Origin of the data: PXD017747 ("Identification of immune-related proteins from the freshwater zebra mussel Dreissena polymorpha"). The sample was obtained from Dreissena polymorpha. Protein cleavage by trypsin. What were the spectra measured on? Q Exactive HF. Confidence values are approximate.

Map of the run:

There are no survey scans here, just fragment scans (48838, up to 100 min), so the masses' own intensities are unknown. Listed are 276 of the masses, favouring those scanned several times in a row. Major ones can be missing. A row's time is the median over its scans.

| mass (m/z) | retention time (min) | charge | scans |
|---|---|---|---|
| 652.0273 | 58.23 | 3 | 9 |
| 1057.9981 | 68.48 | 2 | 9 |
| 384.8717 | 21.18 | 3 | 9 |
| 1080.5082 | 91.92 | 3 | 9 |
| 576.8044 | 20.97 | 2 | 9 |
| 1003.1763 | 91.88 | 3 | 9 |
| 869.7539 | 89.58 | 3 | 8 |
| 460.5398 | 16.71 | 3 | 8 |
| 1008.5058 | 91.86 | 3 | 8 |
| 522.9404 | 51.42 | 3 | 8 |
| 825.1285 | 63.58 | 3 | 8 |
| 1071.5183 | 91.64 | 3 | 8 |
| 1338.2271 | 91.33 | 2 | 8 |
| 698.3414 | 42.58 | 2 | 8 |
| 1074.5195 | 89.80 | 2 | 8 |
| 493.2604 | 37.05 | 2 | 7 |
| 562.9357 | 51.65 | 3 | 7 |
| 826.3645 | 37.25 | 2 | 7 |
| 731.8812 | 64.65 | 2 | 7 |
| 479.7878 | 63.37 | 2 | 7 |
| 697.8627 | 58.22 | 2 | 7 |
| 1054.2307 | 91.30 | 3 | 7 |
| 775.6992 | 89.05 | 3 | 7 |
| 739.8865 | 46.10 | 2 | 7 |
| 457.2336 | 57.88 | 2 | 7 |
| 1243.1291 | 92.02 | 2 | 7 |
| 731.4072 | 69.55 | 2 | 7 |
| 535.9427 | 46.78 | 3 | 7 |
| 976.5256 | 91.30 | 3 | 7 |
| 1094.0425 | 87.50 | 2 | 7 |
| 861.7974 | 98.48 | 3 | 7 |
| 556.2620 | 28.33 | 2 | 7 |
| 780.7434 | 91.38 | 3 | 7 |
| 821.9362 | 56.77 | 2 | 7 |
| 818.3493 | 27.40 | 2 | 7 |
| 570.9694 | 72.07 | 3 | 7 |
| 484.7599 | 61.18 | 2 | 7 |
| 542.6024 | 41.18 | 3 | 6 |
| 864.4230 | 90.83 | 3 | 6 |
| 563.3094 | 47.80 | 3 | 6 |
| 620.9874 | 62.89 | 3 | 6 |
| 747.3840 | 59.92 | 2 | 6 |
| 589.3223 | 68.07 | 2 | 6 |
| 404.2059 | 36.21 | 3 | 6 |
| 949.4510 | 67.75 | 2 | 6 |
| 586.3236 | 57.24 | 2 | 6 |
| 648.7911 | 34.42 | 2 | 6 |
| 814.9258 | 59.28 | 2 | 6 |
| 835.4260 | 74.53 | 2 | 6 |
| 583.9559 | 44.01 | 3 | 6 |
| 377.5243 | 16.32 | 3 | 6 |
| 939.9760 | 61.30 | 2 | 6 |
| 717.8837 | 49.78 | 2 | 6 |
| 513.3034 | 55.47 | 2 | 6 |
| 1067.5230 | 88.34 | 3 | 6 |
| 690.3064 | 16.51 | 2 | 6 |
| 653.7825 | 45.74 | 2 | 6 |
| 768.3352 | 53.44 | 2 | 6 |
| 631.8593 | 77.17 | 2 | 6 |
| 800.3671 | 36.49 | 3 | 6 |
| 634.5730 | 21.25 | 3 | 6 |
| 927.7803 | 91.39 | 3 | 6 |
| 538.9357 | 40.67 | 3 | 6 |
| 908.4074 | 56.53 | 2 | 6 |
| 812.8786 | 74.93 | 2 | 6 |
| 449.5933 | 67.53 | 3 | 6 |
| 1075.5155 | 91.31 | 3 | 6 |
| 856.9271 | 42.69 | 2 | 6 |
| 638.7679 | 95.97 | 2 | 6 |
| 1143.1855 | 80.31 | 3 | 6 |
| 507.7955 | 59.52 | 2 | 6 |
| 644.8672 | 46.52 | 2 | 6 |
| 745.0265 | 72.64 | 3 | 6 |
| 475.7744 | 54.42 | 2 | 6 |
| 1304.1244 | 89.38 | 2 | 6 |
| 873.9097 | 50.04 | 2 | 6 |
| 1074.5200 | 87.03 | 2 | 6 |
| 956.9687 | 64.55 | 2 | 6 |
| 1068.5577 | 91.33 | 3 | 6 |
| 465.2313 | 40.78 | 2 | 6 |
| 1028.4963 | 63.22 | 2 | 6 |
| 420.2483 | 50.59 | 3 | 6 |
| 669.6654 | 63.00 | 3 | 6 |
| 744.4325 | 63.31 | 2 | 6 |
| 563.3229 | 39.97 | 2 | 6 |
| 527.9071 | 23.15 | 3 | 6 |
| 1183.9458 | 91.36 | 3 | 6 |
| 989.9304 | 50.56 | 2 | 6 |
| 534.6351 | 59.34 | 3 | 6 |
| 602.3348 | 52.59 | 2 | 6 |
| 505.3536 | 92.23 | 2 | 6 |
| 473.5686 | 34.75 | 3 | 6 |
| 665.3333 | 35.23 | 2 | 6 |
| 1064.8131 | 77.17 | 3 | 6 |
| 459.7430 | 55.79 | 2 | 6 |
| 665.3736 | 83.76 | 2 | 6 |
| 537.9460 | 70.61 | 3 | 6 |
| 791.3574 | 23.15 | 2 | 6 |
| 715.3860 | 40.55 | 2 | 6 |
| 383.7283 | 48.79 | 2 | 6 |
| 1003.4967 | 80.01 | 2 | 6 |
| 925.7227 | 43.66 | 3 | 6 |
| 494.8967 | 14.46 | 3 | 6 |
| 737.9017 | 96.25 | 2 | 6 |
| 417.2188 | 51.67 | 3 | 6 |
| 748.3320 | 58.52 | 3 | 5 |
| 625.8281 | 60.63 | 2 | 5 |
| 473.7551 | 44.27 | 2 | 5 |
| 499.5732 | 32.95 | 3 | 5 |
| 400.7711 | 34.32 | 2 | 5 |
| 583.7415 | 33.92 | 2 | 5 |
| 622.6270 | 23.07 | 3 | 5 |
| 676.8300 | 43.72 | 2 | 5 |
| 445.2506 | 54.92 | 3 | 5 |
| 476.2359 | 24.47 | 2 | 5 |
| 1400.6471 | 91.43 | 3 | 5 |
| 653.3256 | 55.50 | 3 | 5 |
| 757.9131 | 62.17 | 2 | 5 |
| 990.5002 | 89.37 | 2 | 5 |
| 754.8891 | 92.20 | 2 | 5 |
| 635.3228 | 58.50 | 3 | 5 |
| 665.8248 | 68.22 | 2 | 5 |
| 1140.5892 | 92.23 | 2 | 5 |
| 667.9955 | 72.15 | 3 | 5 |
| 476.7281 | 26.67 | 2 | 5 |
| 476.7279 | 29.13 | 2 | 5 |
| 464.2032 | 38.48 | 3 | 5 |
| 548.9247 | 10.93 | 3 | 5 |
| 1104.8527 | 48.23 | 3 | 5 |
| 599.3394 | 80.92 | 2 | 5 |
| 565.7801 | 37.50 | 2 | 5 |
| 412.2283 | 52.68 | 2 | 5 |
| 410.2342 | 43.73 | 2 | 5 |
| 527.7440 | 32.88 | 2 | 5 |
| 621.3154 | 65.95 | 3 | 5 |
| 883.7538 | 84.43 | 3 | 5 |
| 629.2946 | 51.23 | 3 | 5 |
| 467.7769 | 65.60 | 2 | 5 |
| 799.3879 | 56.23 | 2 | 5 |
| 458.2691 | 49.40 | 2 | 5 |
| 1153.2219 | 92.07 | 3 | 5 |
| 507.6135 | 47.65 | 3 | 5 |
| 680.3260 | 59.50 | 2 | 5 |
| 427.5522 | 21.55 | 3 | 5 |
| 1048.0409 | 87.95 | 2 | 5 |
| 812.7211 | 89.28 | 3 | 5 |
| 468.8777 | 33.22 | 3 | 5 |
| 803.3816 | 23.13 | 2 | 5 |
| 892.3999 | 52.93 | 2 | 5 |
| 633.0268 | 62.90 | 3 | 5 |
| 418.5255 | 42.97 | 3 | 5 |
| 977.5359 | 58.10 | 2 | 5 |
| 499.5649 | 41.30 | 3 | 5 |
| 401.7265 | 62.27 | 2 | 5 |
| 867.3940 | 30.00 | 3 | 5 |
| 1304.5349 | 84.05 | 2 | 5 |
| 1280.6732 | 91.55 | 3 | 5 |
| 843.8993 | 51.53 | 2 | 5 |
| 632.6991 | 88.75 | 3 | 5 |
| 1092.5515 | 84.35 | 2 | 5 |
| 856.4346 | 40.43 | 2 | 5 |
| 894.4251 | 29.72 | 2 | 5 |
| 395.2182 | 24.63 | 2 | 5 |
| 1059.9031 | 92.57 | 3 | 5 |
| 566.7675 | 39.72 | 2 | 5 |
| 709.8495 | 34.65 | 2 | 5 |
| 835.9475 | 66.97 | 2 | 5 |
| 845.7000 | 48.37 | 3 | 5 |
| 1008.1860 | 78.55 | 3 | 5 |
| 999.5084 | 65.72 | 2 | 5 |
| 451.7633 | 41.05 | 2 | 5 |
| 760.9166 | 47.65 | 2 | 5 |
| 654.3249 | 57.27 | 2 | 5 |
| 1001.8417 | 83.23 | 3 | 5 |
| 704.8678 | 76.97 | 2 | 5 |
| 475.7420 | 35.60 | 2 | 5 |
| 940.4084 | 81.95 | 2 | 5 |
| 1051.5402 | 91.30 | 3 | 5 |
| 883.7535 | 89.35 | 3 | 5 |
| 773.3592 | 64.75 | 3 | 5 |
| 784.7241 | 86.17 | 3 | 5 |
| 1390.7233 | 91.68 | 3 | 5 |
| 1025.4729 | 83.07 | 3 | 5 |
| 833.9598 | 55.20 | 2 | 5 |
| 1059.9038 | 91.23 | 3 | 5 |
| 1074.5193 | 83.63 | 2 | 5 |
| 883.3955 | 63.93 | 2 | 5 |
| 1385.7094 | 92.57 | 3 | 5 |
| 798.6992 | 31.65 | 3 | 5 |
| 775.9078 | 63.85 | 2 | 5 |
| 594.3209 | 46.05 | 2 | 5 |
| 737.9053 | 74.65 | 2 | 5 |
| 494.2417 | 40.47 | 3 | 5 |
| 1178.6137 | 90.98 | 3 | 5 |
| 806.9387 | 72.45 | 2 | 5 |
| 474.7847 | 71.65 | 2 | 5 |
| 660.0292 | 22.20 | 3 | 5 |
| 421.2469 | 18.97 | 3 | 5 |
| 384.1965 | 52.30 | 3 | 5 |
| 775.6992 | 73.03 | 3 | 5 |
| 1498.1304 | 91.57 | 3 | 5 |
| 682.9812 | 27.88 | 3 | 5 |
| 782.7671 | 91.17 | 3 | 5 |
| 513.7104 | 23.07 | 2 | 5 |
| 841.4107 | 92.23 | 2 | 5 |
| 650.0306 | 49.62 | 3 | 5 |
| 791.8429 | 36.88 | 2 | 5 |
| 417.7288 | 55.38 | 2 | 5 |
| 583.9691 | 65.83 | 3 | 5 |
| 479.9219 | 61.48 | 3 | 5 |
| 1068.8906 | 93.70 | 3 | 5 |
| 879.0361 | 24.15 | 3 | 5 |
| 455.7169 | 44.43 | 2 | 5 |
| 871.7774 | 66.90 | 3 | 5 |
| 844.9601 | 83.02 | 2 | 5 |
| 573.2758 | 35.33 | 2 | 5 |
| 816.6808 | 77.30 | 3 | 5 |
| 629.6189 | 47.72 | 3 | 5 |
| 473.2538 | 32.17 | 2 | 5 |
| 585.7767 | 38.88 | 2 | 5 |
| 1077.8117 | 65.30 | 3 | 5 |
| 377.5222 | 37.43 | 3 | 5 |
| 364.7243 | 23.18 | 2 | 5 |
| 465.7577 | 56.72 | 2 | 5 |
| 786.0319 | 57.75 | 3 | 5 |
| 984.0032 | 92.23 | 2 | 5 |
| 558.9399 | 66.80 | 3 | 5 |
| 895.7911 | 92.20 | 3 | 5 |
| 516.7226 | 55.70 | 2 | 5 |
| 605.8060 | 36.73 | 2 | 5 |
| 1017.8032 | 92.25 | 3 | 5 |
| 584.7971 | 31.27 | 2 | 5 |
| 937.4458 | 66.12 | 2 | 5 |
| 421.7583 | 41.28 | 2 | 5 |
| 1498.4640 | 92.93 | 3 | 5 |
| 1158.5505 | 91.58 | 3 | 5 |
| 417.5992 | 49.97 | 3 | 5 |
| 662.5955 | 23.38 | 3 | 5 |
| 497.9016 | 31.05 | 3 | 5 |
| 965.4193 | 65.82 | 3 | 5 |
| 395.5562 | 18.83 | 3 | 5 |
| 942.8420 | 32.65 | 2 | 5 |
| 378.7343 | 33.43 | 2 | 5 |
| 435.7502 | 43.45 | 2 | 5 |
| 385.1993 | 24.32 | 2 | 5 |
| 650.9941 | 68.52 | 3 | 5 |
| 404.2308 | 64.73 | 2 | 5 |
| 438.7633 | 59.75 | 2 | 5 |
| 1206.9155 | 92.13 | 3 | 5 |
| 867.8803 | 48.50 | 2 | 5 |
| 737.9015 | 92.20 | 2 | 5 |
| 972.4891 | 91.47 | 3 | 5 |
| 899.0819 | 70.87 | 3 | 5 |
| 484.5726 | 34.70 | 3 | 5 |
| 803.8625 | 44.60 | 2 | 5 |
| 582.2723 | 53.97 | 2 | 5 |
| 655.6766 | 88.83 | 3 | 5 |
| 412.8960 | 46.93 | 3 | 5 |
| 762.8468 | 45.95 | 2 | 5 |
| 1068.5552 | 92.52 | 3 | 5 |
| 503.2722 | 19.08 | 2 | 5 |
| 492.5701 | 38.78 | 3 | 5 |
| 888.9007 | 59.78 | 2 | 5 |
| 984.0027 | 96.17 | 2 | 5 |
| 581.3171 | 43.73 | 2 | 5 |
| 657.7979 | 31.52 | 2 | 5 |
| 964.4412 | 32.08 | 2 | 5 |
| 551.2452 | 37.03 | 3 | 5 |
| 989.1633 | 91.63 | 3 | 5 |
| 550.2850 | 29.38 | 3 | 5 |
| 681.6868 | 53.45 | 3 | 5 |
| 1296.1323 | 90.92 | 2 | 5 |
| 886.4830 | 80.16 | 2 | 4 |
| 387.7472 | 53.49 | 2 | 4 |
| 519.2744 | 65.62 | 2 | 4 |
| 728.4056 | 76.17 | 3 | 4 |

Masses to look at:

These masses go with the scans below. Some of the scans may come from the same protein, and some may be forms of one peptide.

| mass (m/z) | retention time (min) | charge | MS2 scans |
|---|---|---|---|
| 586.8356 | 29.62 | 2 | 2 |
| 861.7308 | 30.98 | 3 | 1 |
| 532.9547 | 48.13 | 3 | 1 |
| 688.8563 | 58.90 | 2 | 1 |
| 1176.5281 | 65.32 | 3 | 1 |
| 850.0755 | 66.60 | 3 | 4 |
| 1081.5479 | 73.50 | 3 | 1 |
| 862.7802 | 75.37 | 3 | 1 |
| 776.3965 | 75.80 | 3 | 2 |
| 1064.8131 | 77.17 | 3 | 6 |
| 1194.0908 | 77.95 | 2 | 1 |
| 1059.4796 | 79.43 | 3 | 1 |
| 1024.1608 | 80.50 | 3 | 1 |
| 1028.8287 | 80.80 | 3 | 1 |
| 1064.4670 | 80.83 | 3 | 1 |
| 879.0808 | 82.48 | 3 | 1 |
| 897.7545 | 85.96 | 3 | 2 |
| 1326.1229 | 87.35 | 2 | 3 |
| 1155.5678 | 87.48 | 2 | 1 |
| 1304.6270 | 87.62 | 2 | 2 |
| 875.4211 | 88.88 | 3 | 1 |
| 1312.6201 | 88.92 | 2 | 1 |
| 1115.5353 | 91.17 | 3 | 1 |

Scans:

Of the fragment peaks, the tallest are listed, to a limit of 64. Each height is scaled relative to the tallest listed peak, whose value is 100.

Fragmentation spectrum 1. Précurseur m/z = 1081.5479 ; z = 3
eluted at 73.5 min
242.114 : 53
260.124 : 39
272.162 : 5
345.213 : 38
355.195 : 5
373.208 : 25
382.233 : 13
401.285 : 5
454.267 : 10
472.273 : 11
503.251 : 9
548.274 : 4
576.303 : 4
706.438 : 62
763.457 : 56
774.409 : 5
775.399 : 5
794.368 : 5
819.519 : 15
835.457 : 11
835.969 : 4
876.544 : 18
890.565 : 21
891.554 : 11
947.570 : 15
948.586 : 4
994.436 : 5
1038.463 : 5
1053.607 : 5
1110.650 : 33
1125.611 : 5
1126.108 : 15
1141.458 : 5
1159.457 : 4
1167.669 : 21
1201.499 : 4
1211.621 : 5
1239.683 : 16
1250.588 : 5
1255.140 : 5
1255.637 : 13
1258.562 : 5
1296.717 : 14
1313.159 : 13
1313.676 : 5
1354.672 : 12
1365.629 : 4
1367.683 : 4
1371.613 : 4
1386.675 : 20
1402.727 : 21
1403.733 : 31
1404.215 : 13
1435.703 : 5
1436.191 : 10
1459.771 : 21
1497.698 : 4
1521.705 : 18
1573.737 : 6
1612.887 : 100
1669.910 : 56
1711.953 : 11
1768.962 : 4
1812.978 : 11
What each peak is:
m/z 242.11: b3-H2O
m/z 260.12: b3
m/z 272.16: TGI internal
m/z 345.21: a4
m/z 355.20: b4-H2O
m/z 373.21: b4
m/z 382.23: y6 2+
m/z 401.29: y3
m/z 454.27: b5-H2O
m/z 472.27: b5
m/z 503.25: PIYE internal
m/z 763.46: y6
m/z 835.46: y14 2+
m/z 876.54: y7
m/z 947.57: y8
m/z 1038.46: b20 2+
m/z 1110.65: y9
m/z 1125.61: y20 2+
m/z 1167.67: y10
m/z 1211.62: y22 2+
m/z 1255.14: y23 2+
m/z 1255.64: y23 2+ isotope
m/z 1296.72: y11
m/z 1435.70: y26 2+
m/z 1459.77: y12
m/z 1573.74: b16
m/z 1669.91: y14
m/z 1768.96: y15
Leading candidate: TTGIVM(ox)DSGDGVSHTVPIYEGYALPH(cam)AILR
Conf.: leaning, 70%
Other candidates: none in contention
From: Actin (DPMN_090930, A0A9D4KZI6), if the peptide is right

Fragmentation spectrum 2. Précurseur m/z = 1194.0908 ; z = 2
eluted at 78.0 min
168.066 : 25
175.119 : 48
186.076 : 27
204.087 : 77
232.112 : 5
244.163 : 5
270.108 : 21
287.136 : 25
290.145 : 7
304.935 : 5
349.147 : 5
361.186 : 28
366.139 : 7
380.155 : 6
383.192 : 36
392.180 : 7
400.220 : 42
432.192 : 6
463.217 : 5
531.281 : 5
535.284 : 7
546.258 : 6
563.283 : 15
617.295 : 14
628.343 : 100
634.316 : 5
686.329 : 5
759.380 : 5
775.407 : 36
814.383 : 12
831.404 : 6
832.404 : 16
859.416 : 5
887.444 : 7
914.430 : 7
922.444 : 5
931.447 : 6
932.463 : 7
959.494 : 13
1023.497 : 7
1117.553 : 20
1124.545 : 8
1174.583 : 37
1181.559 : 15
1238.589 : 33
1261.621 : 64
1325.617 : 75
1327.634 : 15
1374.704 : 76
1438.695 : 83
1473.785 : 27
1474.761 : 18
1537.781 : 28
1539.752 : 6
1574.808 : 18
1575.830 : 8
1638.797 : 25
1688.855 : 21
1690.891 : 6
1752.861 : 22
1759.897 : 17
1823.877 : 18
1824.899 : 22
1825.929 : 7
What each peak is:
m/z 175.12: y1
m/z 290.15: y2
m/z 361.19: y3
m/z 531.28: y5
m/z 628.34: y6
m/z 775.41: y7
m/z 922.44: y8
m/z 959.49: y9-CH4SO
m/z 1023.50: y9
Leading candidate: KDLWSNVVMSGGSTM(ox)FPGIADR selected as M+3
Conf.: tentative, 40%
Other candidates: KDLWSNVVM(ox)SGGSTMFPGIADR selected as M+3 [doubtful, 25%]
The doubt is over which residue is modified.
From: a variant or close relative of Actin (DPMN_090930, A0A9D4KZI6), if the peptide is right

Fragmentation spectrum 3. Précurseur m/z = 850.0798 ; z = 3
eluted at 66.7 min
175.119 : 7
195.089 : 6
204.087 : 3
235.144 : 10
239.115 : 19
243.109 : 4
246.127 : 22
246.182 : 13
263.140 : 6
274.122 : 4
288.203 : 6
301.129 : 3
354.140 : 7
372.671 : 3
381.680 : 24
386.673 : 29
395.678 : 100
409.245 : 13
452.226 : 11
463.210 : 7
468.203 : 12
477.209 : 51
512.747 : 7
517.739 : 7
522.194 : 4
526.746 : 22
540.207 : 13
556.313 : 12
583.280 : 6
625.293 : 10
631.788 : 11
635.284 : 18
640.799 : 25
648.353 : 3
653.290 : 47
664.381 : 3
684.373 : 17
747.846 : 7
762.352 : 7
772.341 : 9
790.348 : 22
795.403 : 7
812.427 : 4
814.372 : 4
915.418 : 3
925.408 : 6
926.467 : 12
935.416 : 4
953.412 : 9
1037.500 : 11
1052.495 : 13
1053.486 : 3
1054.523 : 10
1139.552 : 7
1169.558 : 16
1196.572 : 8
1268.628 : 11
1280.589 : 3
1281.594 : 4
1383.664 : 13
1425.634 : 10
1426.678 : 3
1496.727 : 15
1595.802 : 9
What each peak is: none made
Leading candidate: unassigned

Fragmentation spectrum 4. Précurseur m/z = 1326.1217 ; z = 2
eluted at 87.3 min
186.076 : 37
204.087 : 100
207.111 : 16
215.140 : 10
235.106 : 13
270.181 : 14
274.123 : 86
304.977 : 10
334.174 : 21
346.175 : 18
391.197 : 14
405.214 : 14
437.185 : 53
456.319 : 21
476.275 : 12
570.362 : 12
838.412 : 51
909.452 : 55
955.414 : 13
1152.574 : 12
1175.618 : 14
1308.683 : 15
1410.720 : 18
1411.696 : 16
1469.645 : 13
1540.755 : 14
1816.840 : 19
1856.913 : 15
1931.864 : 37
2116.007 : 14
What each peak is:
m/z 274.12: b2
m/z 437.19: b3
m/z 476.28: y4
m/z 838.41: y8
m/z 909.45: y9
m/z 1816.84: y16
m/z 1931.86: y17
m/z 2116.01: y19
Leading candidate: LC(cam)YVALDFDQEM(ox)QIASTSSSLEK
Conf.: leaning, 80%
Other candidates: LC(cam)YVALDFEQEM(ox)RTAASSSSLEK [doubtful, 10%]
The evidence is split between these peptides.
From: Actin (DPMN_090930, A0A9D4KZI6), if the peptide is right

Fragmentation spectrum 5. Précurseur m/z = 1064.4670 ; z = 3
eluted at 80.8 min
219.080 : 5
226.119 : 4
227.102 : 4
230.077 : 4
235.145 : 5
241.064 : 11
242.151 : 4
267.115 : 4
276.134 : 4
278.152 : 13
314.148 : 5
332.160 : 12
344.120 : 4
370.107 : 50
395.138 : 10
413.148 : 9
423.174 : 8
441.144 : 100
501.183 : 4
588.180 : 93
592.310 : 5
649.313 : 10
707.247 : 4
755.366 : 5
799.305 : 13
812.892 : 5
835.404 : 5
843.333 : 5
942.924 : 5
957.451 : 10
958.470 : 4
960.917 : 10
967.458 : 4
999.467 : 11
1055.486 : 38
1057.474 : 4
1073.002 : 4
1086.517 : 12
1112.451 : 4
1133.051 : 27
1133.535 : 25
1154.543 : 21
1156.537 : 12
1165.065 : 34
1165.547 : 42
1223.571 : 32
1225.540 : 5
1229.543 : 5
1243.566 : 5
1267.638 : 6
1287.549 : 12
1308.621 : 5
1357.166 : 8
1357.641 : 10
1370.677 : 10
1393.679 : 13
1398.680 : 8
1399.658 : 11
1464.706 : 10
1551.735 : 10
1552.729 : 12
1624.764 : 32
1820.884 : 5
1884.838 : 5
What each peak is:
m/z 241.06: b2
m/z 242.15: AGI internal
m/z 278.15: y2
m/z 314.15: PSF-H2O internal
m/z 332.16: PSF internal
m/z 370.11: b3
m/z 588.18: b5
m/z 592.31: y5
m/z 755.37: y6
m/z 942.92: y17 2+
m/z 999.47: y18 2+
m/z 1073.00: y19 2+
m/z 1086.52: y9
m/z 1156.54: y21-NH3 2+
m/z 1223.57: y10
m/z 1393.68: y12
m/z 1464.71: y13
m/z 1551.74: y14
m/z 1552.73: y14 isotope
m/z 1884.84: y17
Leading candidate: C(pyrocam)PESMFQPSFLGM(ox)ESAGIHETTYNSIMK
Conf.: leaning, 75%
Other candidates: none in contention
From: a variant or close relative of Actin (DPMN_090930, A0A9D4KZI6), if the peptide is right

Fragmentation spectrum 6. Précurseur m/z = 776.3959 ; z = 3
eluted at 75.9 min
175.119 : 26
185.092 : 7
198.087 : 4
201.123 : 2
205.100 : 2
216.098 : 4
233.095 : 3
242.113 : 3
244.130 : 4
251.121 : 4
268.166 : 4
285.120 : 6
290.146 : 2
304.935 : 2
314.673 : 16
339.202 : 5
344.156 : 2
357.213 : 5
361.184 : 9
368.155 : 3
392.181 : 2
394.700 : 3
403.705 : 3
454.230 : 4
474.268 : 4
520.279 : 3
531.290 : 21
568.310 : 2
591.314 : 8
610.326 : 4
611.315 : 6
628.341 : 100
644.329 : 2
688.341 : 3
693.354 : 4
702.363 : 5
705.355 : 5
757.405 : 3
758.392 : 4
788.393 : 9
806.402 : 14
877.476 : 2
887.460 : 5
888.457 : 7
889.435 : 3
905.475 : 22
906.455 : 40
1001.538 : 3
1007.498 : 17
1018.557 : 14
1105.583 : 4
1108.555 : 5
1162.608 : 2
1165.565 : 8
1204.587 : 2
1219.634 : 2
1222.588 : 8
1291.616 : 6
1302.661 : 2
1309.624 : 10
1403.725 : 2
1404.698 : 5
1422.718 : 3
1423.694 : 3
What each peak is:
m/z 175.12: y1
m/z 198.09: NT-H2O internal
m/z 201.12: TV internal
m/z 205.10: TM-CO internal
m/z 216.10: NT internal
m/z 233.10: TM internal
m/z 244.13: b2
m/z 268.17: PGI internal
m/z 290.15: y2
m/z 314.67: y6 2+
m/z 339.20: b3-H2O
m/z 344.16: y3-NH3
m/z 357.21: b3
m/z 361.18: y3
m/z 392.18: DLY internal
m/z 394.70: b7-H2O 2+
m/z 403.71: b7 2+
m/z 454.23: PGIAD internal
m/z 474.27: y4
m/z 520.28: b4
m/z 531.29: y5
m/z 591.31: b5
m/z 610.33: b12 2+
m/z 611.32: y6-NH3
m/z 628.34: y6
m/z 702.36: b14-H2O 2+
m/z 705.36: b6
m/z 757.41: y7-H2O
m/z 758.39: y7-NH3
m/z 788.39: b7-H2O
m/z 806.40: b7
m/z 877.48: a8
m/z 887.46: b8-H2O
m/z 888.46: b8-NH3
m/z 889.44: y8-NH3
m/z 905.48: b8
m/z 906.46: y8
m/z 1001.54: b9-NH3
m/z 1007.50: y9
m/z 1018.56: b9
m/z 1105.58: b10
m/z 1108.56: y10
m/z 1162.61: b11
m/z 1165.57: y11
m/z 1204.59: y12-H2O
m/z 1219.63: b12
m/z 1222.59: y12
m/z 1291.62: y13-H2O
m/z 1302.66: b13-H2O
m/z 1309.62: y13
m/z 1403.73: b14-H2O
m/z 1404.70: b14-NH3
m/z 1422.72: y14
Leading candidate: KDLYANTVLSGGTTMFPGIADR
Conf.: confident, 99%
Other candidates: none in contention
From: a variant or close relative of Actin (DPMN_090930, A0A9D4KZI6)

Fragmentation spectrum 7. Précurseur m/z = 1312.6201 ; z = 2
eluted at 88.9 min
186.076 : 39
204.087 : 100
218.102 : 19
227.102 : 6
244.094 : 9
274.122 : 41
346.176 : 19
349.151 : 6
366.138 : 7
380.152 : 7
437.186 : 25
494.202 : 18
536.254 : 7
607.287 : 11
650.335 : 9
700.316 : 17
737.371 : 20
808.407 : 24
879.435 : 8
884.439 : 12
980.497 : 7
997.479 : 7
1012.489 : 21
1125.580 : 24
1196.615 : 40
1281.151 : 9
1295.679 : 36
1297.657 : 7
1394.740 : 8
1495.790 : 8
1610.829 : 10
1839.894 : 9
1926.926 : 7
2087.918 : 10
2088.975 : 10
What each peak is:
m/z 274.12: b2
m/z 437.19: b3
m/z 536.25: b4
m/z 607.29: b5
m/z 650.34: y6
m/z 737.37: y7
m/z 808.41: y8
m/z 879.44: y9
m/z 980.50: y10
Leading candidate: LC(cam)YVALDFEQEM(ox)KTAASSSSLEK selected as M+1
Conf.: fairly confident, 90%
Other candidates: none in contention
From: a variant or close relative of Actin (DPMN_090930, A0A9D4KZI6)

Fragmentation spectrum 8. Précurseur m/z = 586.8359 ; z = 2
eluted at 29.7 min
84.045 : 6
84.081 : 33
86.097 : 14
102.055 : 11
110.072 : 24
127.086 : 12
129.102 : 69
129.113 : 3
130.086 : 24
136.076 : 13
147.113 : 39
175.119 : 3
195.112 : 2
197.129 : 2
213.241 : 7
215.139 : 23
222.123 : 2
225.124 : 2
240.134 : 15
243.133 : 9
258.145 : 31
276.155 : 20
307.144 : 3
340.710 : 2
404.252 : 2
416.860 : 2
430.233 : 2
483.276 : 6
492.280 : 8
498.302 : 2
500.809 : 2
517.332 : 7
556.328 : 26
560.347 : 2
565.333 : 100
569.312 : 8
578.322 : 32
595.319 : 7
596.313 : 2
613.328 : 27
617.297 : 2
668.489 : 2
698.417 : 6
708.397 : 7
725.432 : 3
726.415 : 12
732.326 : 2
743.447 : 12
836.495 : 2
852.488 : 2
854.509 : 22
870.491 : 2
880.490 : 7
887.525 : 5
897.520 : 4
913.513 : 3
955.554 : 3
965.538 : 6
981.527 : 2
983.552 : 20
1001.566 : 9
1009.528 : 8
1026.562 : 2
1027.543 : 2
What each peak is:
m/z 84.05: Imm-E-H2O
m/z 84.08: Imm-K-NH3
m/z 86.10: Imm-L/I
m/z 102.06: a1
m/z 129.10: y1-H2O
m/z 129.11: Imm-R
m/z 130.09: y1-NH3
m/z 147.11: y1
m/z 215.14: a2
m/z 225.12: b2-H2O
m/z 243.13: b2
m/z 258.15: y2-H2O
m/z 276.16: y2
m/z 430.23: y3-NH3
m/z 498.30: b4
m/z 560.35: y4
m/z 578.32: parent-NH3 2+
m/z 595.32: b5-H2O
m/z 596.31: b5-NH3
m/z 613.33: b5
m/z 698.42: a6
m/z 708.40: b6-H2O
m/z 726.42: b6
m/z 880.49: b7-NH3
m/z 897.52: b7
m/z 913.51: y7-NH3
m/z 1009.53: b8-NH3
m/z 1026.56: b8
Leading candidate: EIVRDIK(carb)EK
Conf.: fairly confident, 90%
Other candidates: none in contention
From: Actin (DPMN_090930, A0A9D4KZI6)

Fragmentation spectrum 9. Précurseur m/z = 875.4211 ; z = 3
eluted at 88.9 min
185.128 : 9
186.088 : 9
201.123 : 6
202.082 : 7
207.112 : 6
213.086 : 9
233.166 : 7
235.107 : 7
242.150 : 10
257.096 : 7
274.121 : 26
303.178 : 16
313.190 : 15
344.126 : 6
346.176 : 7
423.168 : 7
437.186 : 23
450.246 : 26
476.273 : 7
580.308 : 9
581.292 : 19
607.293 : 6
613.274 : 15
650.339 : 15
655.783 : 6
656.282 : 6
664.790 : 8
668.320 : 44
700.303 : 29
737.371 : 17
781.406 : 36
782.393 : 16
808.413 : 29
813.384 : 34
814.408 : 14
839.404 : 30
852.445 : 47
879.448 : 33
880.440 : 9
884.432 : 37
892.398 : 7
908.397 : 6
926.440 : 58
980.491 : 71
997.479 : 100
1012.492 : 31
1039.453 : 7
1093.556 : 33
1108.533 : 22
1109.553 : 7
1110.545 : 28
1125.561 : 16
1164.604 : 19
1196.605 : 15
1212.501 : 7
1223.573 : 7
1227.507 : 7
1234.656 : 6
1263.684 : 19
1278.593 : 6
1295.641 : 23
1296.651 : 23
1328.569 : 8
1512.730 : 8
What each peak is:
m/z 274.12: b2
m/z 437.19: b3
m/z 476.27: y4
m/z 607.29: b5
m/z 650.34: y6
m/z 737.37: y7
m/z 808.41: y8
m/z 813.38: b13-H2O 2+
m/z 879.45: y9
m/z 980.49: y10
m/z 1512.73: y14
Leading candidate: LC(cam)YVALDFEQEM(ox)KTAASSSSLEK selected as M+1
Conf.: fairly confident, 90%
Other candidates: none in contention
From: a variant or close relative of Actin (DPMN_090930, A0A9D4KZI6)

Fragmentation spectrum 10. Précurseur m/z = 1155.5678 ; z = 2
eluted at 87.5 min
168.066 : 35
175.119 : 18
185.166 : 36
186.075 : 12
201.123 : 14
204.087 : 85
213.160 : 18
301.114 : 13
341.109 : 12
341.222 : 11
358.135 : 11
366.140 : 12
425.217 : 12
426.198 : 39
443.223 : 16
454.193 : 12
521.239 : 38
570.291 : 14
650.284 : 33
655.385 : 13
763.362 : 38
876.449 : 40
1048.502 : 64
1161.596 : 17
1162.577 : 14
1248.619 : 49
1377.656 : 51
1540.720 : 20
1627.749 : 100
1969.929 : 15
What each peak is:
m/z 185.17: a2
m/z 201.12: IS internal
m/z 213.16: b2
m/z 301.11: QGD internal
m/z 341.22: b3
m/z 358.14: QGDG internal
m/z 521.24: y4
m/z 570.29: b6
m/z 650.28: y5
m/z 763.36: y6
m/z 876.45: y7
m/z 1048.50: y9
m/z 1161.60: y10
m/z 1248.62: y11
m/z 1377.66: y12
m/z 1540.72: y13
m/z 1627.75: y14
m/z 1969.93: y18
Leading candidate: VIQGDGISYESLGDILENMEK
Conf.: confident, 99%
Other candidates: none in contention
From: Nicotinamide phosphoribosyltransferase (DPMN_130006, A0A9D4H6T9)

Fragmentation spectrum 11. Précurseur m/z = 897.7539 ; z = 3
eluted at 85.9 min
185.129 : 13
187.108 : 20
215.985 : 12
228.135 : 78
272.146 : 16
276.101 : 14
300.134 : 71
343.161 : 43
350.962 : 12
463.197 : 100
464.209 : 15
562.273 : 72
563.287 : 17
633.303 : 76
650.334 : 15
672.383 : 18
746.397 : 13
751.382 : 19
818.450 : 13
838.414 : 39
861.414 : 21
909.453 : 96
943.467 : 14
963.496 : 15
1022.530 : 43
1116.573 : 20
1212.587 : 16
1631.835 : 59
What each peak is:
m/z 185.13: AL internal
m/z 272.15: a2
m/z 276.10: M(ox)Q internal
m/z 300.13: b2
m/z 463.20: b3
m/z 562.27: b4
m/z 633.30: b5
m/z 650.33: y6
m/z 746.40: b6
m/z 751.38: y7
m/z 838.41: y8
m/z 861.41: b7
m/z 909.45: y9
m/z 1022.53: y10
Leading candidate: (+26)-LC(cam)YVALDFEQEM(ox)QIASTSSSLEK
Conf.: fairly confident, 90%
Other candidates: none in contention
From: a variant or close relative of Actin (DPMN_090930, A0A9D4KZI6)

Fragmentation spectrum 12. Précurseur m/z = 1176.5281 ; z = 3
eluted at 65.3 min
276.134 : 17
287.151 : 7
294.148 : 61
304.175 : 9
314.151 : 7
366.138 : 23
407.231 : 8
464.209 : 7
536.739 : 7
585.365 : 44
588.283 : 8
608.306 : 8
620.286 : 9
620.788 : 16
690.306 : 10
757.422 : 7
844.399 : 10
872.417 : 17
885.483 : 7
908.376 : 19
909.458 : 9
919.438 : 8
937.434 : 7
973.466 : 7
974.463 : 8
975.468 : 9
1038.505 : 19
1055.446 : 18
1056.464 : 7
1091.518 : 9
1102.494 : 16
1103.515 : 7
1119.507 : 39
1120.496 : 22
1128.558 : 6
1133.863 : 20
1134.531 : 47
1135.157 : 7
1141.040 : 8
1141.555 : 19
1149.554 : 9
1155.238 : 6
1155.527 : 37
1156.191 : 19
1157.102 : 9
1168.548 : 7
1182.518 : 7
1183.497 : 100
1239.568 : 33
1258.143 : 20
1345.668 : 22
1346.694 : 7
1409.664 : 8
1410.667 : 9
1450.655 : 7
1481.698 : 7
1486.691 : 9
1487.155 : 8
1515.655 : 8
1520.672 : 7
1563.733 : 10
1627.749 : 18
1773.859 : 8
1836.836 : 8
What each peak is:
m/z 287.15: b2-NH3
m/z 294.15: y2
m/z 304.18: b2
m/z 407.23: y3
m/z 464.21: b3
m/z 608.31: y5
m/z 620.29: y10 2+
m/z 690.31: b5
m/z 872.42: y7
m/z 908.38: b7
m/z 973.47: y8
m/z 974.46: y8 isotope
m/z 975.47: y8 2nd isotope
m/z 1038.51: y9-CH4SO
m/z 1055.45: b8
m/z 1102.49: y9
m/z 1183.50: b9
m/z 1239.57: y10
m/z 1345.67: y12-CH4SO
m/z 1409.66: y12
m/z 1410.67: y12 isotope
m/z 1627.75: b13
m/z 1836.84: y17-CH4SO
Leading candidate: FRC(cam)PESMFQPSFLGM(ox)ESAGIHETTYNSIM(ox)K
Conf.: confident, 99%
Other candidates: none in contention
From: a variant or close relative of Actin (DPMN_090930, A0A9D4KZI6)

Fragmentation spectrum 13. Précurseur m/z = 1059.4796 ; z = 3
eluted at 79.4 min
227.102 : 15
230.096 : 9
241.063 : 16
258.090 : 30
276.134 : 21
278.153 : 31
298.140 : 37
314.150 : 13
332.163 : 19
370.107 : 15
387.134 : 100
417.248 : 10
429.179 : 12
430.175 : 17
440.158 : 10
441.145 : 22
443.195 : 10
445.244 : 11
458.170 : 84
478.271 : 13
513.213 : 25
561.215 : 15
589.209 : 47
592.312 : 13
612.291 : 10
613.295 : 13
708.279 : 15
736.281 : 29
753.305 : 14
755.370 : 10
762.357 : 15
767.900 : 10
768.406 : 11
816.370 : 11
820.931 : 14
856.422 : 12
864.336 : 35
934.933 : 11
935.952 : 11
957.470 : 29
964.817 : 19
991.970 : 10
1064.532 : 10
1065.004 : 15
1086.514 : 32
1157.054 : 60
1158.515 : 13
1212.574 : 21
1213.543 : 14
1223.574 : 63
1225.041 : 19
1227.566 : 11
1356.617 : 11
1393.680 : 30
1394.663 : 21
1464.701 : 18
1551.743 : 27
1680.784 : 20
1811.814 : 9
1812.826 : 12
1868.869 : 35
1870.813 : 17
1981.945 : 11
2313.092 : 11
What each peak is:
m/z 227.10: PE internal
m/z 230.10: a2
m/z 258.09: b2
m/z 276.13: FQ internal
m/z 278.15: y2
m/z 298.14: PEA internal
m/z 314.15: PSF-H2O internal
m/z 332.16: PSF internal
m/z 387.13: b3
m/z 429.18: PEAM internal
m/z 430.18: a4
m/z 440.16: b4-H2O
m/z 445.24: PSFL internal
m/z 458.17: b4
m/z 478.27: y4
m/z 561.22: a5
m/z 589.21: b5
m/z 592.31: y5
m/z 612.29: y10 2+
m/z 708.28: a6
m/z 736.28: b6
m/z 755.37: y6
m/z 856.42: y7
m/z 864.34: b7
m/z 934.93: y17 2+
m/z 957.47: y8
m/z 1065.00: y19 2+
m/z 1086.51: y9
m/z 1157.05: y21 2+
m/z 1212.57: y22-NH3 2+
m/z 1223.57: y10
m/z 1393.68: y12
m/z 1464.70: y13
m/z 1551.74: y14
m/z 1680.78: y15
m/z 1811.81: y16
m/z 1812.83: y16 isotope
m/z 1868.87: y17
m/z 1981.95: y18
m/z 2313.09: y21
Leading candidate: C(cam)PEAMFQPSFLGMESAGIHETTYNSIMK
Conf.: confident, 99%
Other candidates: none in contention
From: Actin (DPMN_090930, A0A9D4KZI6)

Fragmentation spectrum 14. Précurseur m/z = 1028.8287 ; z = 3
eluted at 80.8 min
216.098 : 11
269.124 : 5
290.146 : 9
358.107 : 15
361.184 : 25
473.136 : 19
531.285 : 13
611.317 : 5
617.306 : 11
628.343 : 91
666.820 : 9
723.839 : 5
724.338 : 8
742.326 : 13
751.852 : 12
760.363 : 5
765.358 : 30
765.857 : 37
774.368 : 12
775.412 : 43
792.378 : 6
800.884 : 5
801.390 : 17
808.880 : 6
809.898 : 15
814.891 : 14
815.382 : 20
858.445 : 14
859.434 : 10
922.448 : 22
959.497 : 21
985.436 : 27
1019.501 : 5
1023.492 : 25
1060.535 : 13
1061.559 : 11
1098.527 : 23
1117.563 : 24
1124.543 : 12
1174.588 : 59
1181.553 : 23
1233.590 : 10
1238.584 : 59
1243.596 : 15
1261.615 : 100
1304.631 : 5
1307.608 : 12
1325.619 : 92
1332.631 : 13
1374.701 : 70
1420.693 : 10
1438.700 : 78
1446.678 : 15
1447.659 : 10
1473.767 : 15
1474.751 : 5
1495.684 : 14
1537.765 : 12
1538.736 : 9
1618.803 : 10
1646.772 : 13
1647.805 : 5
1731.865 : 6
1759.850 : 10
Relative to scan 6, this peptide measures about 757.30 Da heavier. The peaks in common include scan 6's y2, y3, y5 and y6.
What each peak is:
m/z 216.10: NT internal
m/z 290.15: y2
m/z 358.11: b3
m/z 361.18: y3
m/z 473.14: b4
m/z 531.29: y5
m/z 611.32: y6-NH3
m/z 628.34: y6
m/z 666.82: b11 2+
m/z 723.84: b12 2+
m/z 724.34: b12 2+ isotope
m/z 742.33: b6
m/z 765.36: b13-H2O 2+
m/z 765.86: b13-NH3 2+
m/z 774.37: b13 2+
m/z 775.41: y7
m/z 814.89: b14-H2O 2+
m/z 815.38: b14-NH3 2+
m/z 858.45: y8-CH4SO
m/z 922.45: y8
m/z 959.50: y9-CH4SO
m/z 985.44: b8
m/z 1023.49: y9
m/z 1098.53: b9
m/z 1117.56: y11-CH4SO
m/z 1124.54: y10
m/z 1174.59: y12-CH4SO
m/z 1181.55: y11
m/z 1238.58: y12
m/z 1243.60: b10-H2O
m/z 1261.62: y13-CH4SO
m/z 1304.63: a11
m/z 1307.61: y13-H2O
m/z 1325.62: y13
m/z 1332.63: b11
m/z 1374.70: y14-CH4SO
m/z 1420.69: y14-H2O
m/z 1438.70: y14
m/z 1446.68: b12
m/z 1473.77: y15-CH4SO
m/z 1537.77: y15
m/z 1646.77: b14
m/z 1759.85: b15
Leading candidate: C(pyrocam)DVDIRKDLYANTVLSGGTTM(ox)FPGIADR
Conf.: leaning, 70%
Other candidates: none in contention
From: a variant or close relative of Actin (DPMN_090930, A0A9D4KZI6), if the peptide is right

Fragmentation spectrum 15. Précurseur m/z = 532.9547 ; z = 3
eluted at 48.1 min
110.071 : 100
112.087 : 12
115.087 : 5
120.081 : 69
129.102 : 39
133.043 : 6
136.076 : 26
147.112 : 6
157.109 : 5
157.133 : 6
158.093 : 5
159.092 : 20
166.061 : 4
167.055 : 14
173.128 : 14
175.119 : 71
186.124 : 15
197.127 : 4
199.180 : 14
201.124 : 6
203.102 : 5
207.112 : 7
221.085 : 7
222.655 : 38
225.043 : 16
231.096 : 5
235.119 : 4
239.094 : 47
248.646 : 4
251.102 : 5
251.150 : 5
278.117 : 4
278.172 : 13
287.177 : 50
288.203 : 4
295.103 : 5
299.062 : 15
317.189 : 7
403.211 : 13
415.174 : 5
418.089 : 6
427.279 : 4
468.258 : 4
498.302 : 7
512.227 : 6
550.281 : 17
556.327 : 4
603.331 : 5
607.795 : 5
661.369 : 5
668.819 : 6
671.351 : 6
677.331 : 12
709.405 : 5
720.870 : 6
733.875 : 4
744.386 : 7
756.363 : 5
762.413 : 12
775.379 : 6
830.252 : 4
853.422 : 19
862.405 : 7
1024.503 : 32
What each peak is:
m/z 112.09: Imm-R-NH3
m/z 120.08: Imm-F
m/z 136.08: Imm-Y
m/z 157.11: y1-H2O
m/z 158.09: y1-NH3
m/z 175.12: y1
m/z 199.18: a2
m/z 222.66: y3 2+
m/z 278.17: y4-H2O 2+
m/z 287.18: y4 2+
m/z 427.28: y3-NH3
m/z 498.30: b4
m/z 550.28: y8 2+
m/z 607.80: y9 2+
m/z 661.37: b5
m/z 671.35: y5-NH3
m/z 677.33: y10-NH3 2+
m/z 733.88: y11-NH3 2+
m/z 762.41: b6
m/z 1024.50: b8
Leading candidate: LLRDYTFDEIRR
Conf.: confident, 99%
Other candidates: none in contention
From: Nicotinamide phosphoribosyltransferase (DPMN_130006, A0A9D4H6T9)

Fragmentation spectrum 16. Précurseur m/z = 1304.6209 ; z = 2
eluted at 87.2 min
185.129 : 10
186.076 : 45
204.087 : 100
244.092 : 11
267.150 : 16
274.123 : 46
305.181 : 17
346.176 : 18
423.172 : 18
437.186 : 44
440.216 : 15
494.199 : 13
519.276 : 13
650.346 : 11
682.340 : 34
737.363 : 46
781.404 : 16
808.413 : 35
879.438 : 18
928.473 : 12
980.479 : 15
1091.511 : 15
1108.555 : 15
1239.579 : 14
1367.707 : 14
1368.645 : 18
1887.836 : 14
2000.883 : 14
What each peak is:
m/z 274.12: b2
m/z 423.17: C(cam)YV internal
m/z 437.19: b3
m/z 650.35: y6
m/z 737.36: y7
m/z 808.41: y8
m/z 879.44: y9
m/z 980.48: y10
m/z 1239.58: b10
m/z 1368.65: y13
m/z 1887.84: y17
Leading candidate: LC(cam)YVALDFEQEMKTAASSSSLEK selected as M+1
Conf.: fairly confident, 90%
Other candidates: none in contention
From: a variant or close relative of Actin (DPMN_090930, A0A9D4KZI6)

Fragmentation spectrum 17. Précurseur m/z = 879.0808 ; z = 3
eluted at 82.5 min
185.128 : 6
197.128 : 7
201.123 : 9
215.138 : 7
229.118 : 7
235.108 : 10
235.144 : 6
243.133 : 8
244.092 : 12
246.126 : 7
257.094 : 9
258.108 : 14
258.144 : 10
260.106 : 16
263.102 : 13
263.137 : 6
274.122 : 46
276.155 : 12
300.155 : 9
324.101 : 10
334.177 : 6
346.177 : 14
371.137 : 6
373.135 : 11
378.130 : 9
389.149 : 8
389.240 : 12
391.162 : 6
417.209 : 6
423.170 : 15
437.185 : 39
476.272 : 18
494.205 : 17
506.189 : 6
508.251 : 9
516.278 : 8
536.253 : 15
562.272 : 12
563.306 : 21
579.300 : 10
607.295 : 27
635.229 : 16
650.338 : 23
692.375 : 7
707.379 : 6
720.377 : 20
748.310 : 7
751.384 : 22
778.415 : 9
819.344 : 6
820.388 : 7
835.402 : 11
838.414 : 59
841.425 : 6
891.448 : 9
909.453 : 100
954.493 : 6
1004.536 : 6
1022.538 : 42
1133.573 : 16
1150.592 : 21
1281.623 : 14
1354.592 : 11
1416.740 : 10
What each peak is:
m/z 185.13: AL internal
m/z 201.12: SL internal
m/z 215.14: LE-CO internal
m/z 229.12: LD internal
m/z 235.11: DF-CO internal
m/z 235.14: YV-CO internal
m/z 243.13: LE internal
m/z 244.09: DQ internal
m/z 246.13: a2
m/z 258.11: QE internal
m/z 258.14: y2-H2O
m/z 260.11: MQ internal
m/z 263.10: DF internal
m/z 263.14: YV internal
m/z 274.12: b2
m/z 276.16: y2
m/z 300.16: ALD internal
m/z 324.10: C(cam)Y internal
m/z 334.18: YVA internal
m/z 371.14: QEM-H2O internal
m/z 373.14: DQE internal
m/z 378.13: DFD internal
m/z 389.15: QEM internal
m/z 389.24: y3
m/z 391.16: FDQ internal
m/z 423.17: C(cam)YV internal
m/z 437.19: b3
m/z 476.27: y4
m/z 494.21: C(cam)YVA internal
m/z 506.19: DFDQ internal
m/z 536.25: b4
m/z 563.31: y5
m/z 579.30: a5
m/z 607.30: b5
m/z 650.34: y6
m/z 720.38: b6
m/z 751.38: y7
m/z 835.40: b7
m/z 838.41: y8
m/z 891.45: y9-H2O
m/z 909.45: y9
m/z 1004.54: y10-H2O
m/z 1022.54: y10
m/z 1133.57: y11-NH3
m/z 1150.59: y11
m/z 1281.62: y12
m/z 1354.59: b11
Leading candidate: LC(cam)YVALDFDQEMQIASTSSSLEK
Conf.: confident, 99%
Other candidates: none in contention
From: Actin (DPMN_090930, A0A9D4KZI6)

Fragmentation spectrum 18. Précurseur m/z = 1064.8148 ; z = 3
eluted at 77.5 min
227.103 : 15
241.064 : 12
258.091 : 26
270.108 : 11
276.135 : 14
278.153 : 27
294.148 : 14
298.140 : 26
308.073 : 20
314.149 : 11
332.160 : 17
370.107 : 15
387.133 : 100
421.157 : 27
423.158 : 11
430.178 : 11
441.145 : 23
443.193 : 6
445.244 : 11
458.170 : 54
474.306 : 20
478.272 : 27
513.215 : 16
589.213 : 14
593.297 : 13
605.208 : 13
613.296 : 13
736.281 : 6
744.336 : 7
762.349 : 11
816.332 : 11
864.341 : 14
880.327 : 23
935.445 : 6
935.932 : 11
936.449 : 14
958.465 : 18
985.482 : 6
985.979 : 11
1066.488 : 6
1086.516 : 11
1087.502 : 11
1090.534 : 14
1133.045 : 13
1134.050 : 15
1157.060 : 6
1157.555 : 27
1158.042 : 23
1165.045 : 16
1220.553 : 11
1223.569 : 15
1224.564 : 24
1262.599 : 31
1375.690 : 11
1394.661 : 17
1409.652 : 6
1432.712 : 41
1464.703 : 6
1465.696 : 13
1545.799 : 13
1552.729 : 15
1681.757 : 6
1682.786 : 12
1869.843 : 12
What each peak is: none made
Leading candidate: none found

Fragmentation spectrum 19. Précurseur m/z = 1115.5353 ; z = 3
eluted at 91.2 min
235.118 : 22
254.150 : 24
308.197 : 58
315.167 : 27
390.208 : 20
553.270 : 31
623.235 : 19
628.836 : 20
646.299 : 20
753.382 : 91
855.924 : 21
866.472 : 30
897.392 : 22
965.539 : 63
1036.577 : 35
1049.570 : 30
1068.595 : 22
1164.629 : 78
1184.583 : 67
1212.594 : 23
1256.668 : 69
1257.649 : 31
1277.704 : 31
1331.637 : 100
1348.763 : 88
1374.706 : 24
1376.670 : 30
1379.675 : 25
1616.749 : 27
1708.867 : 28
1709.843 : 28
What each peak is:
m/z 390.21: y4
m/z 553.27: y5
m/z 753.38: y7
m/z 866.47: y8
m/z 897.39: b7
m/z 965.54: y9
m/z 1036.58: y10
m/z 1164.63: y11
m/z 1277.70: y12
m/z 1348.76: y13
Leading candidate: MTQIM(ox)FETFNC(cam)PAM(ox)YVAIQAVLSLYASGR
Conf.: tentative, 55%
Other candidates: M(ox)TQIMFETFNC(cam)PAM(ox)YVAIQAVLSLYASGR [doubtful, 20%]; M(ox)TQIM(ox)FETFNC(cam)PAMYVAIQAVLSLYASGR [doubtful, 15%]
The doubt is over which residue is modified.
From: Actin (DPMN_090930, A0A9D4KZI6)

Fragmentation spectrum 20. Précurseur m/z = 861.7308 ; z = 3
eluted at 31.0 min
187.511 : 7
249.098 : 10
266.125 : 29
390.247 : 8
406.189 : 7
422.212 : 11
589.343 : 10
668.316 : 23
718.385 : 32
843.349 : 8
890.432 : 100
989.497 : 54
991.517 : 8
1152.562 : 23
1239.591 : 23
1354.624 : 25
What each peak is:
m/z 249.10: b2-NH3
m/z 266.13: b2
m/z 390.25: y3
m/z 422.21: b4
m/z 589.34: y5
m/z 668.32: b6
m/z 718.39: y6
m/z 890.43: y8
m/z 989.50: y9
m/z 1152.56: y10
Leading candidate: HQGVM(ox)VGMGLKDC(cam)YVGDEAQSKR selected as M+2
Conf.: leaning, 80%
Other candidates: HQGVMVGM(ox)GLKDC(cam)YVGDEAQSKR selected as M+2 [doubtful, 5%]
The doubt is over which residue is modified.
From: a variant or close relative of Actin (DPMN_090930, A0A9D4KZI6)

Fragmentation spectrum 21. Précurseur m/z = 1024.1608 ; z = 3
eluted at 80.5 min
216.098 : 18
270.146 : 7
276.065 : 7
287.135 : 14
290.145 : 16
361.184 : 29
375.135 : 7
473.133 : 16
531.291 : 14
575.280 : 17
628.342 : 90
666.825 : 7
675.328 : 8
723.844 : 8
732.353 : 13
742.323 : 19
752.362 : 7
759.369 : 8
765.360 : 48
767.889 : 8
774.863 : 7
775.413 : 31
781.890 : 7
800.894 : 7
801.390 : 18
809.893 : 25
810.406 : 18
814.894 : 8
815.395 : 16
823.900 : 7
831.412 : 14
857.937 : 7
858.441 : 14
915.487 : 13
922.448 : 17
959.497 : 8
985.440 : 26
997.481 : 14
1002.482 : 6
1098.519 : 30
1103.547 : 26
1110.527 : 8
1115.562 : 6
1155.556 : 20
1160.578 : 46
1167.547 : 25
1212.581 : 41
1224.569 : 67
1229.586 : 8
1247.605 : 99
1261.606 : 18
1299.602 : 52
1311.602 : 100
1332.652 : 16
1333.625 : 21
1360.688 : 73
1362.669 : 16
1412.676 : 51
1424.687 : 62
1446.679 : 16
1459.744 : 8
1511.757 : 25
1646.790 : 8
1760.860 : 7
What each peak is:
m/z 216.10: NT internal
m/z 287.14: ANT internal
m/z 290.15: y2
m/z 361.18: y3
m/z 473.13: b4
m/z 531.29: y5
m/z 575.28: y11-H2O 2+
m/z 628.34: y6
m/z 666.83: b11 2+
m/z 723.84: b12 2+
m/z 742.32: b6
m/z 765.36: b13-H2O 2+
m/z 775.41: y7
m/z 814.89: b14-H2O 2+
m/z 815.40: b14-NH3 2+
m/z 823.90: b14 2+
m/z 922.45: y8
m/z 959.50: y9-CH4SO
m/z 985.44: b8
m/z 1098.52: b9
m/z 1103.55: y11-CH4SO
m/z 1110.53: y10
m/z 1160.58: y12-CH4SO
m/z 1167.55: y11
m/z 1224.57: y12
m/z 1247.61: y13-CH4SO
m/z 1261.61: b10
m/z 1311.60: y13
m/z 1360.69: y14-CH4SO
m/z 1424.69: y14
m/z 1446.68: b12
m/z 1646.79: b14
Leading candidate: C(pyrocam)DVDIRKDLYANTVLSGGSTM(ox)FPGIADR
Conf.: leaning, 70%
Other candidates: none in contention
From: Actin (DPMN_090930, A0A9D4KZI6), if the peptide is right

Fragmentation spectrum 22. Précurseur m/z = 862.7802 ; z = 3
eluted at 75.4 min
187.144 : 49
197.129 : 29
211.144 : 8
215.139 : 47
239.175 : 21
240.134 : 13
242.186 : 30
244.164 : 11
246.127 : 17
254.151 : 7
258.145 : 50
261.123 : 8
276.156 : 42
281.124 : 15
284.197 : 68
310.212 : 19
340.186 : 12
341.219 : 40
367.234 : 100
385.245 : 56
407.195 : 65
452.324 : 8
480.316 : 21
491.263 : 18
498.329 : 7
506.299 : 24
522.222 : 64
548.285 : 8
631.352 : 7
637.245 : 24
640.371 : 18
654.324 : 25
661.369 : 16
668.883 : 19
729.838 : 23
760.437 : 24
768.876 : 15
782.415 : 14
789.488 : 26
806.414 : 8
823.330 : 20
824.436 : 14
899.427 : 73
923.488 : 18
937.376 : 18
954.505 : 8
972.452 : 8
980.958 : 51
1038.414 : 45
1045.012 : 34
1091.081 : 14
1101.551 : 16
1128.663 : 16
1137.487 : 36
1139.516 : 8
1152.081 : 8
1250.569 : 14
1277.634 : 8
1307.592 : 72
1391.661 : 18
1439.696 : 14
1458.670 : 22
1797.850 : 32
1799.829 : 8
What each peak is: none made
Leading candidate: not identified

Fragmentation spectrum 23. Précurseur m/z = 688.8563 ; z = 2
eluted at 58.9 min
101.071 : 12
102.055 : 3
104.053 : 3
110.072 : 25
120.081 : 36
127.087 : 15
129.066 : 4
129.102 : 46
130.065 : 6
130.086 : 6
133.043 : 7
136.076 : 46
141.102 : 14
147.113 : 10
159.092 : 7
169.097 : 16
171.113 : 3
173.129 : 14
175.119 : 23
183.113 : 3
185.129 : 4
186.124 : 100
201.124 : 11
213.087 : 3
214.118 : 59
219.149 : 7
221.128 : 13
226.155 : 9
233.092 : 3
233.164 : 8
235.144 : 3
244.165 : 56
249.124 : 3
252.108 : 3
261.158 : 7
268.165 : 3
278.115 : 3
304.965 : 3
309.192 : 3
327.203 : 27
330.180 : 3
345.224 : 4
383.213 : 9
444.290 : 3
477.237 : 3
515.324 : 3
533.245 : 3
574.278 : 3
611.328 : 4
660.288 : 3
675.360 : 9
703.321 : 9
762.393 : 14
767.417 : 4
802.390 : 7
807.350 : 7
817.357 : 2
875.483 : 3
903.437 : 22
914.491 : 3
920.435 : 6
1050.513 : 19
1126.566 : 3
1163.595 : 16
What each peak is:
m/z 102.06: Imm-E
m/z 120.08: Imm-F
m/z 129.10: y1-H2O
m/z 130.09: y1-NH3
m/z 147.11: y1
m/z 173.13: TV-CO internal
m/z 183.11: TV-H2O internal
m/z 186.12: a2
m/z 201.12: TV internal
m/z 213.09: DP internal
m/z 214.12: b2
m/z 221.13: FT-CO internal
m/z 226.16: y2-H2O
m/z 233.16: LF-CO internal
m/z 244.17: y2
m/z 249.12: FT internal
m/z 261.16: LF internal
m/z 309.19: b3-H2O
m/z 327.20: b3
m/z 477.24: FTVE internal
m/z 574.28: y5
m/z 703.32: y6
m/z 802.39: y7
m/z 903.44: y8
m/z 1050.51: y9
m/z 1163.60: y10
Leading candidate: NVLFTVENTDPK
Conf.: confident, 99%
Other candidates: none in contention
From: Nicotinamide phosphoribosyltransferase (DPMN_130006, A0A9D4H6T9)

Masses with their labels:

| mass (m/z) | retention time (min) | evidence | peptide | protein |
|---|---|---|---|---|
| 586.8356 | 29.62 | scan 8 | EIVRDIK(carb)EK | Actin (A0A9D4KZI6) |
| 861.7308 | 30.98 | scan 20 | HQGVM(ox)VGMGLKDC(cam)YVGDEAQSKR selected as M+2 (site uncertain) | a variant or close relative of Actin (A0A9D4KZI6) |
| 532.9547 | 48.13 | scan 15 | LLRDYTFDEIRR | Nicotinamide phosphoribosyltransferase (A0A9D4H6T9) |
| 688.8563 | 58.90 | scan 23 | NVLFTVENTDPK | Nicotinamide phosphoribosyltransferase (A0A9D4H6T9) |
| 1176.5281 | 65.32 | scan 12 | FRC(cam)PESMFQPSFLGM(ox)ESAGIHETTYNSIM(ox)K | a variant or close relative of Actin (A0A9D4KZI6) |
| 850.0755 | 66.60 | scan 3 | no label | - |
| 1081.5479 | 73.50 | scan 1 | TTGIVM(ox)DSGDGVSHTVPIYEGYALPH(cam)AILR (uncertain) | Actin (A0A9D4KZI6), if the peptide is right |
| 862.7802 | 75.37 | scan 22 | no label | - |
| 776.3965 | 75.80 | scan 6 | KDLYANTVLSGGTTMFPGIADR | a variant or close relative of Actin (A0A9D4KZI6) |
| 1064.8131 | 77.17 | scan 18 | no label | - |
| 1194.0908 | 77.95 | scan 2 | KDLWSNVVMSGGSTM(ox)FPGIADR selected as M+3 (only a guess) | a variant or close relative of Actin (A0A9D4KZI6), if the peptide is right |
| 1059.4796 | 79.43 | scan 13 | C(cam)PEAMFQPSFLGMESAGIHETTYNSIMK | Actin (A0A9D4KZI6) |
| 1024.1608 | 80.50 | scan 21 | C(pyrocam)DVDIRKDLYANTVLSGGSTM(ox)FPGIADR (uncertain) | Actin (A0A9D4KZI6), if the peptide is right |
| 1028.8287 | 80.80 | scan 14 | C(pyrocam)DVDIRKDLYANTVLSGGTTM(ox)FPGIADR (uncertain) | a variant or close relative of Actin (A0A9D4KZI6), if the peptide is right |
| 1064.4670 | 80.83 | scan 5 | C(pyrocam)PESMFQPSFLGM(ox)ESAGIHETTYNSIMK (uncertain) | a variant or close relative of Actin (A0A9D4KZI6), if the peptide is right |
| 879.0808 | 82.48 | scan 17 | LC(cam)YVALDFDQEMQIASTSSSLEK | Actin (A0A9D4KZI6) |
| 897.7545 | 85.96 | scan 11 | (+26)-LC(cam)YVALDFEQEM(ox)QIASTSSSLEK | a variant or close relative of Actin (A0A9D4KZI6) |
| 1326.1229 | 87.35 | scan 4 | LC(cam)YVALDFDQEM(ox)QIASTSSSLEK (uncertain) | Actin (A0A9D4KZI6), if the peptide is right |
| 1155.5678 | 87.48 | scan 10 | VIQGDGISYESLGDILENMEK | Nicotinamide phosphoribosyltransferase (A0A9D4H6T9) |
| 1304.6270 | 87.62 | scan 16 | LC(cam)YVALDFEQEMKTAASSSSLEK selected as M+1 | a variant or close relative of Actin (A0A9D4KZI6) |
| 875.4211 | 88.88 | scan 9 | LC(cam)YVALDFEQEM(ox)KTAASSSSLEK selected as M+1 | a variant or close relative of Actin (A0A9D4KZI6) |
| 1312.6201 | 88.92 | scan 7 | LC(cam)YVALDFEQEM(ox)KTAASSSSLEK selected as M+1 | a variant or close relative of Actin (A0A9D4KZI6) |
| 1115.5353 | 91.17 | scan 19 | MTQIM(ox)FETFNC(cam)PAM(ox)YVAIQAVLSLYASGR (site uncertain) | Actin (A0A9D4KZI6) |

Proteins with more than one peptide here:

- Scans 6, 7, 8, 9, 11, 12, 13, 16, 17, 19 and 20: 9 peptides of Actin (DPMN_090930, A0A9D4KZI6) or of its close relatives. Scans 1, 2, 4, 5, 14 and 21 may belong here too.
- Scans 10, 15 and 23: 3 peptides of Nicotinamide phosphoribosyltransferase (DPMN_130006, A0A9D4H6T9). These scans cover residues 128-139, 346-366 and 460-471 of its 484 residues.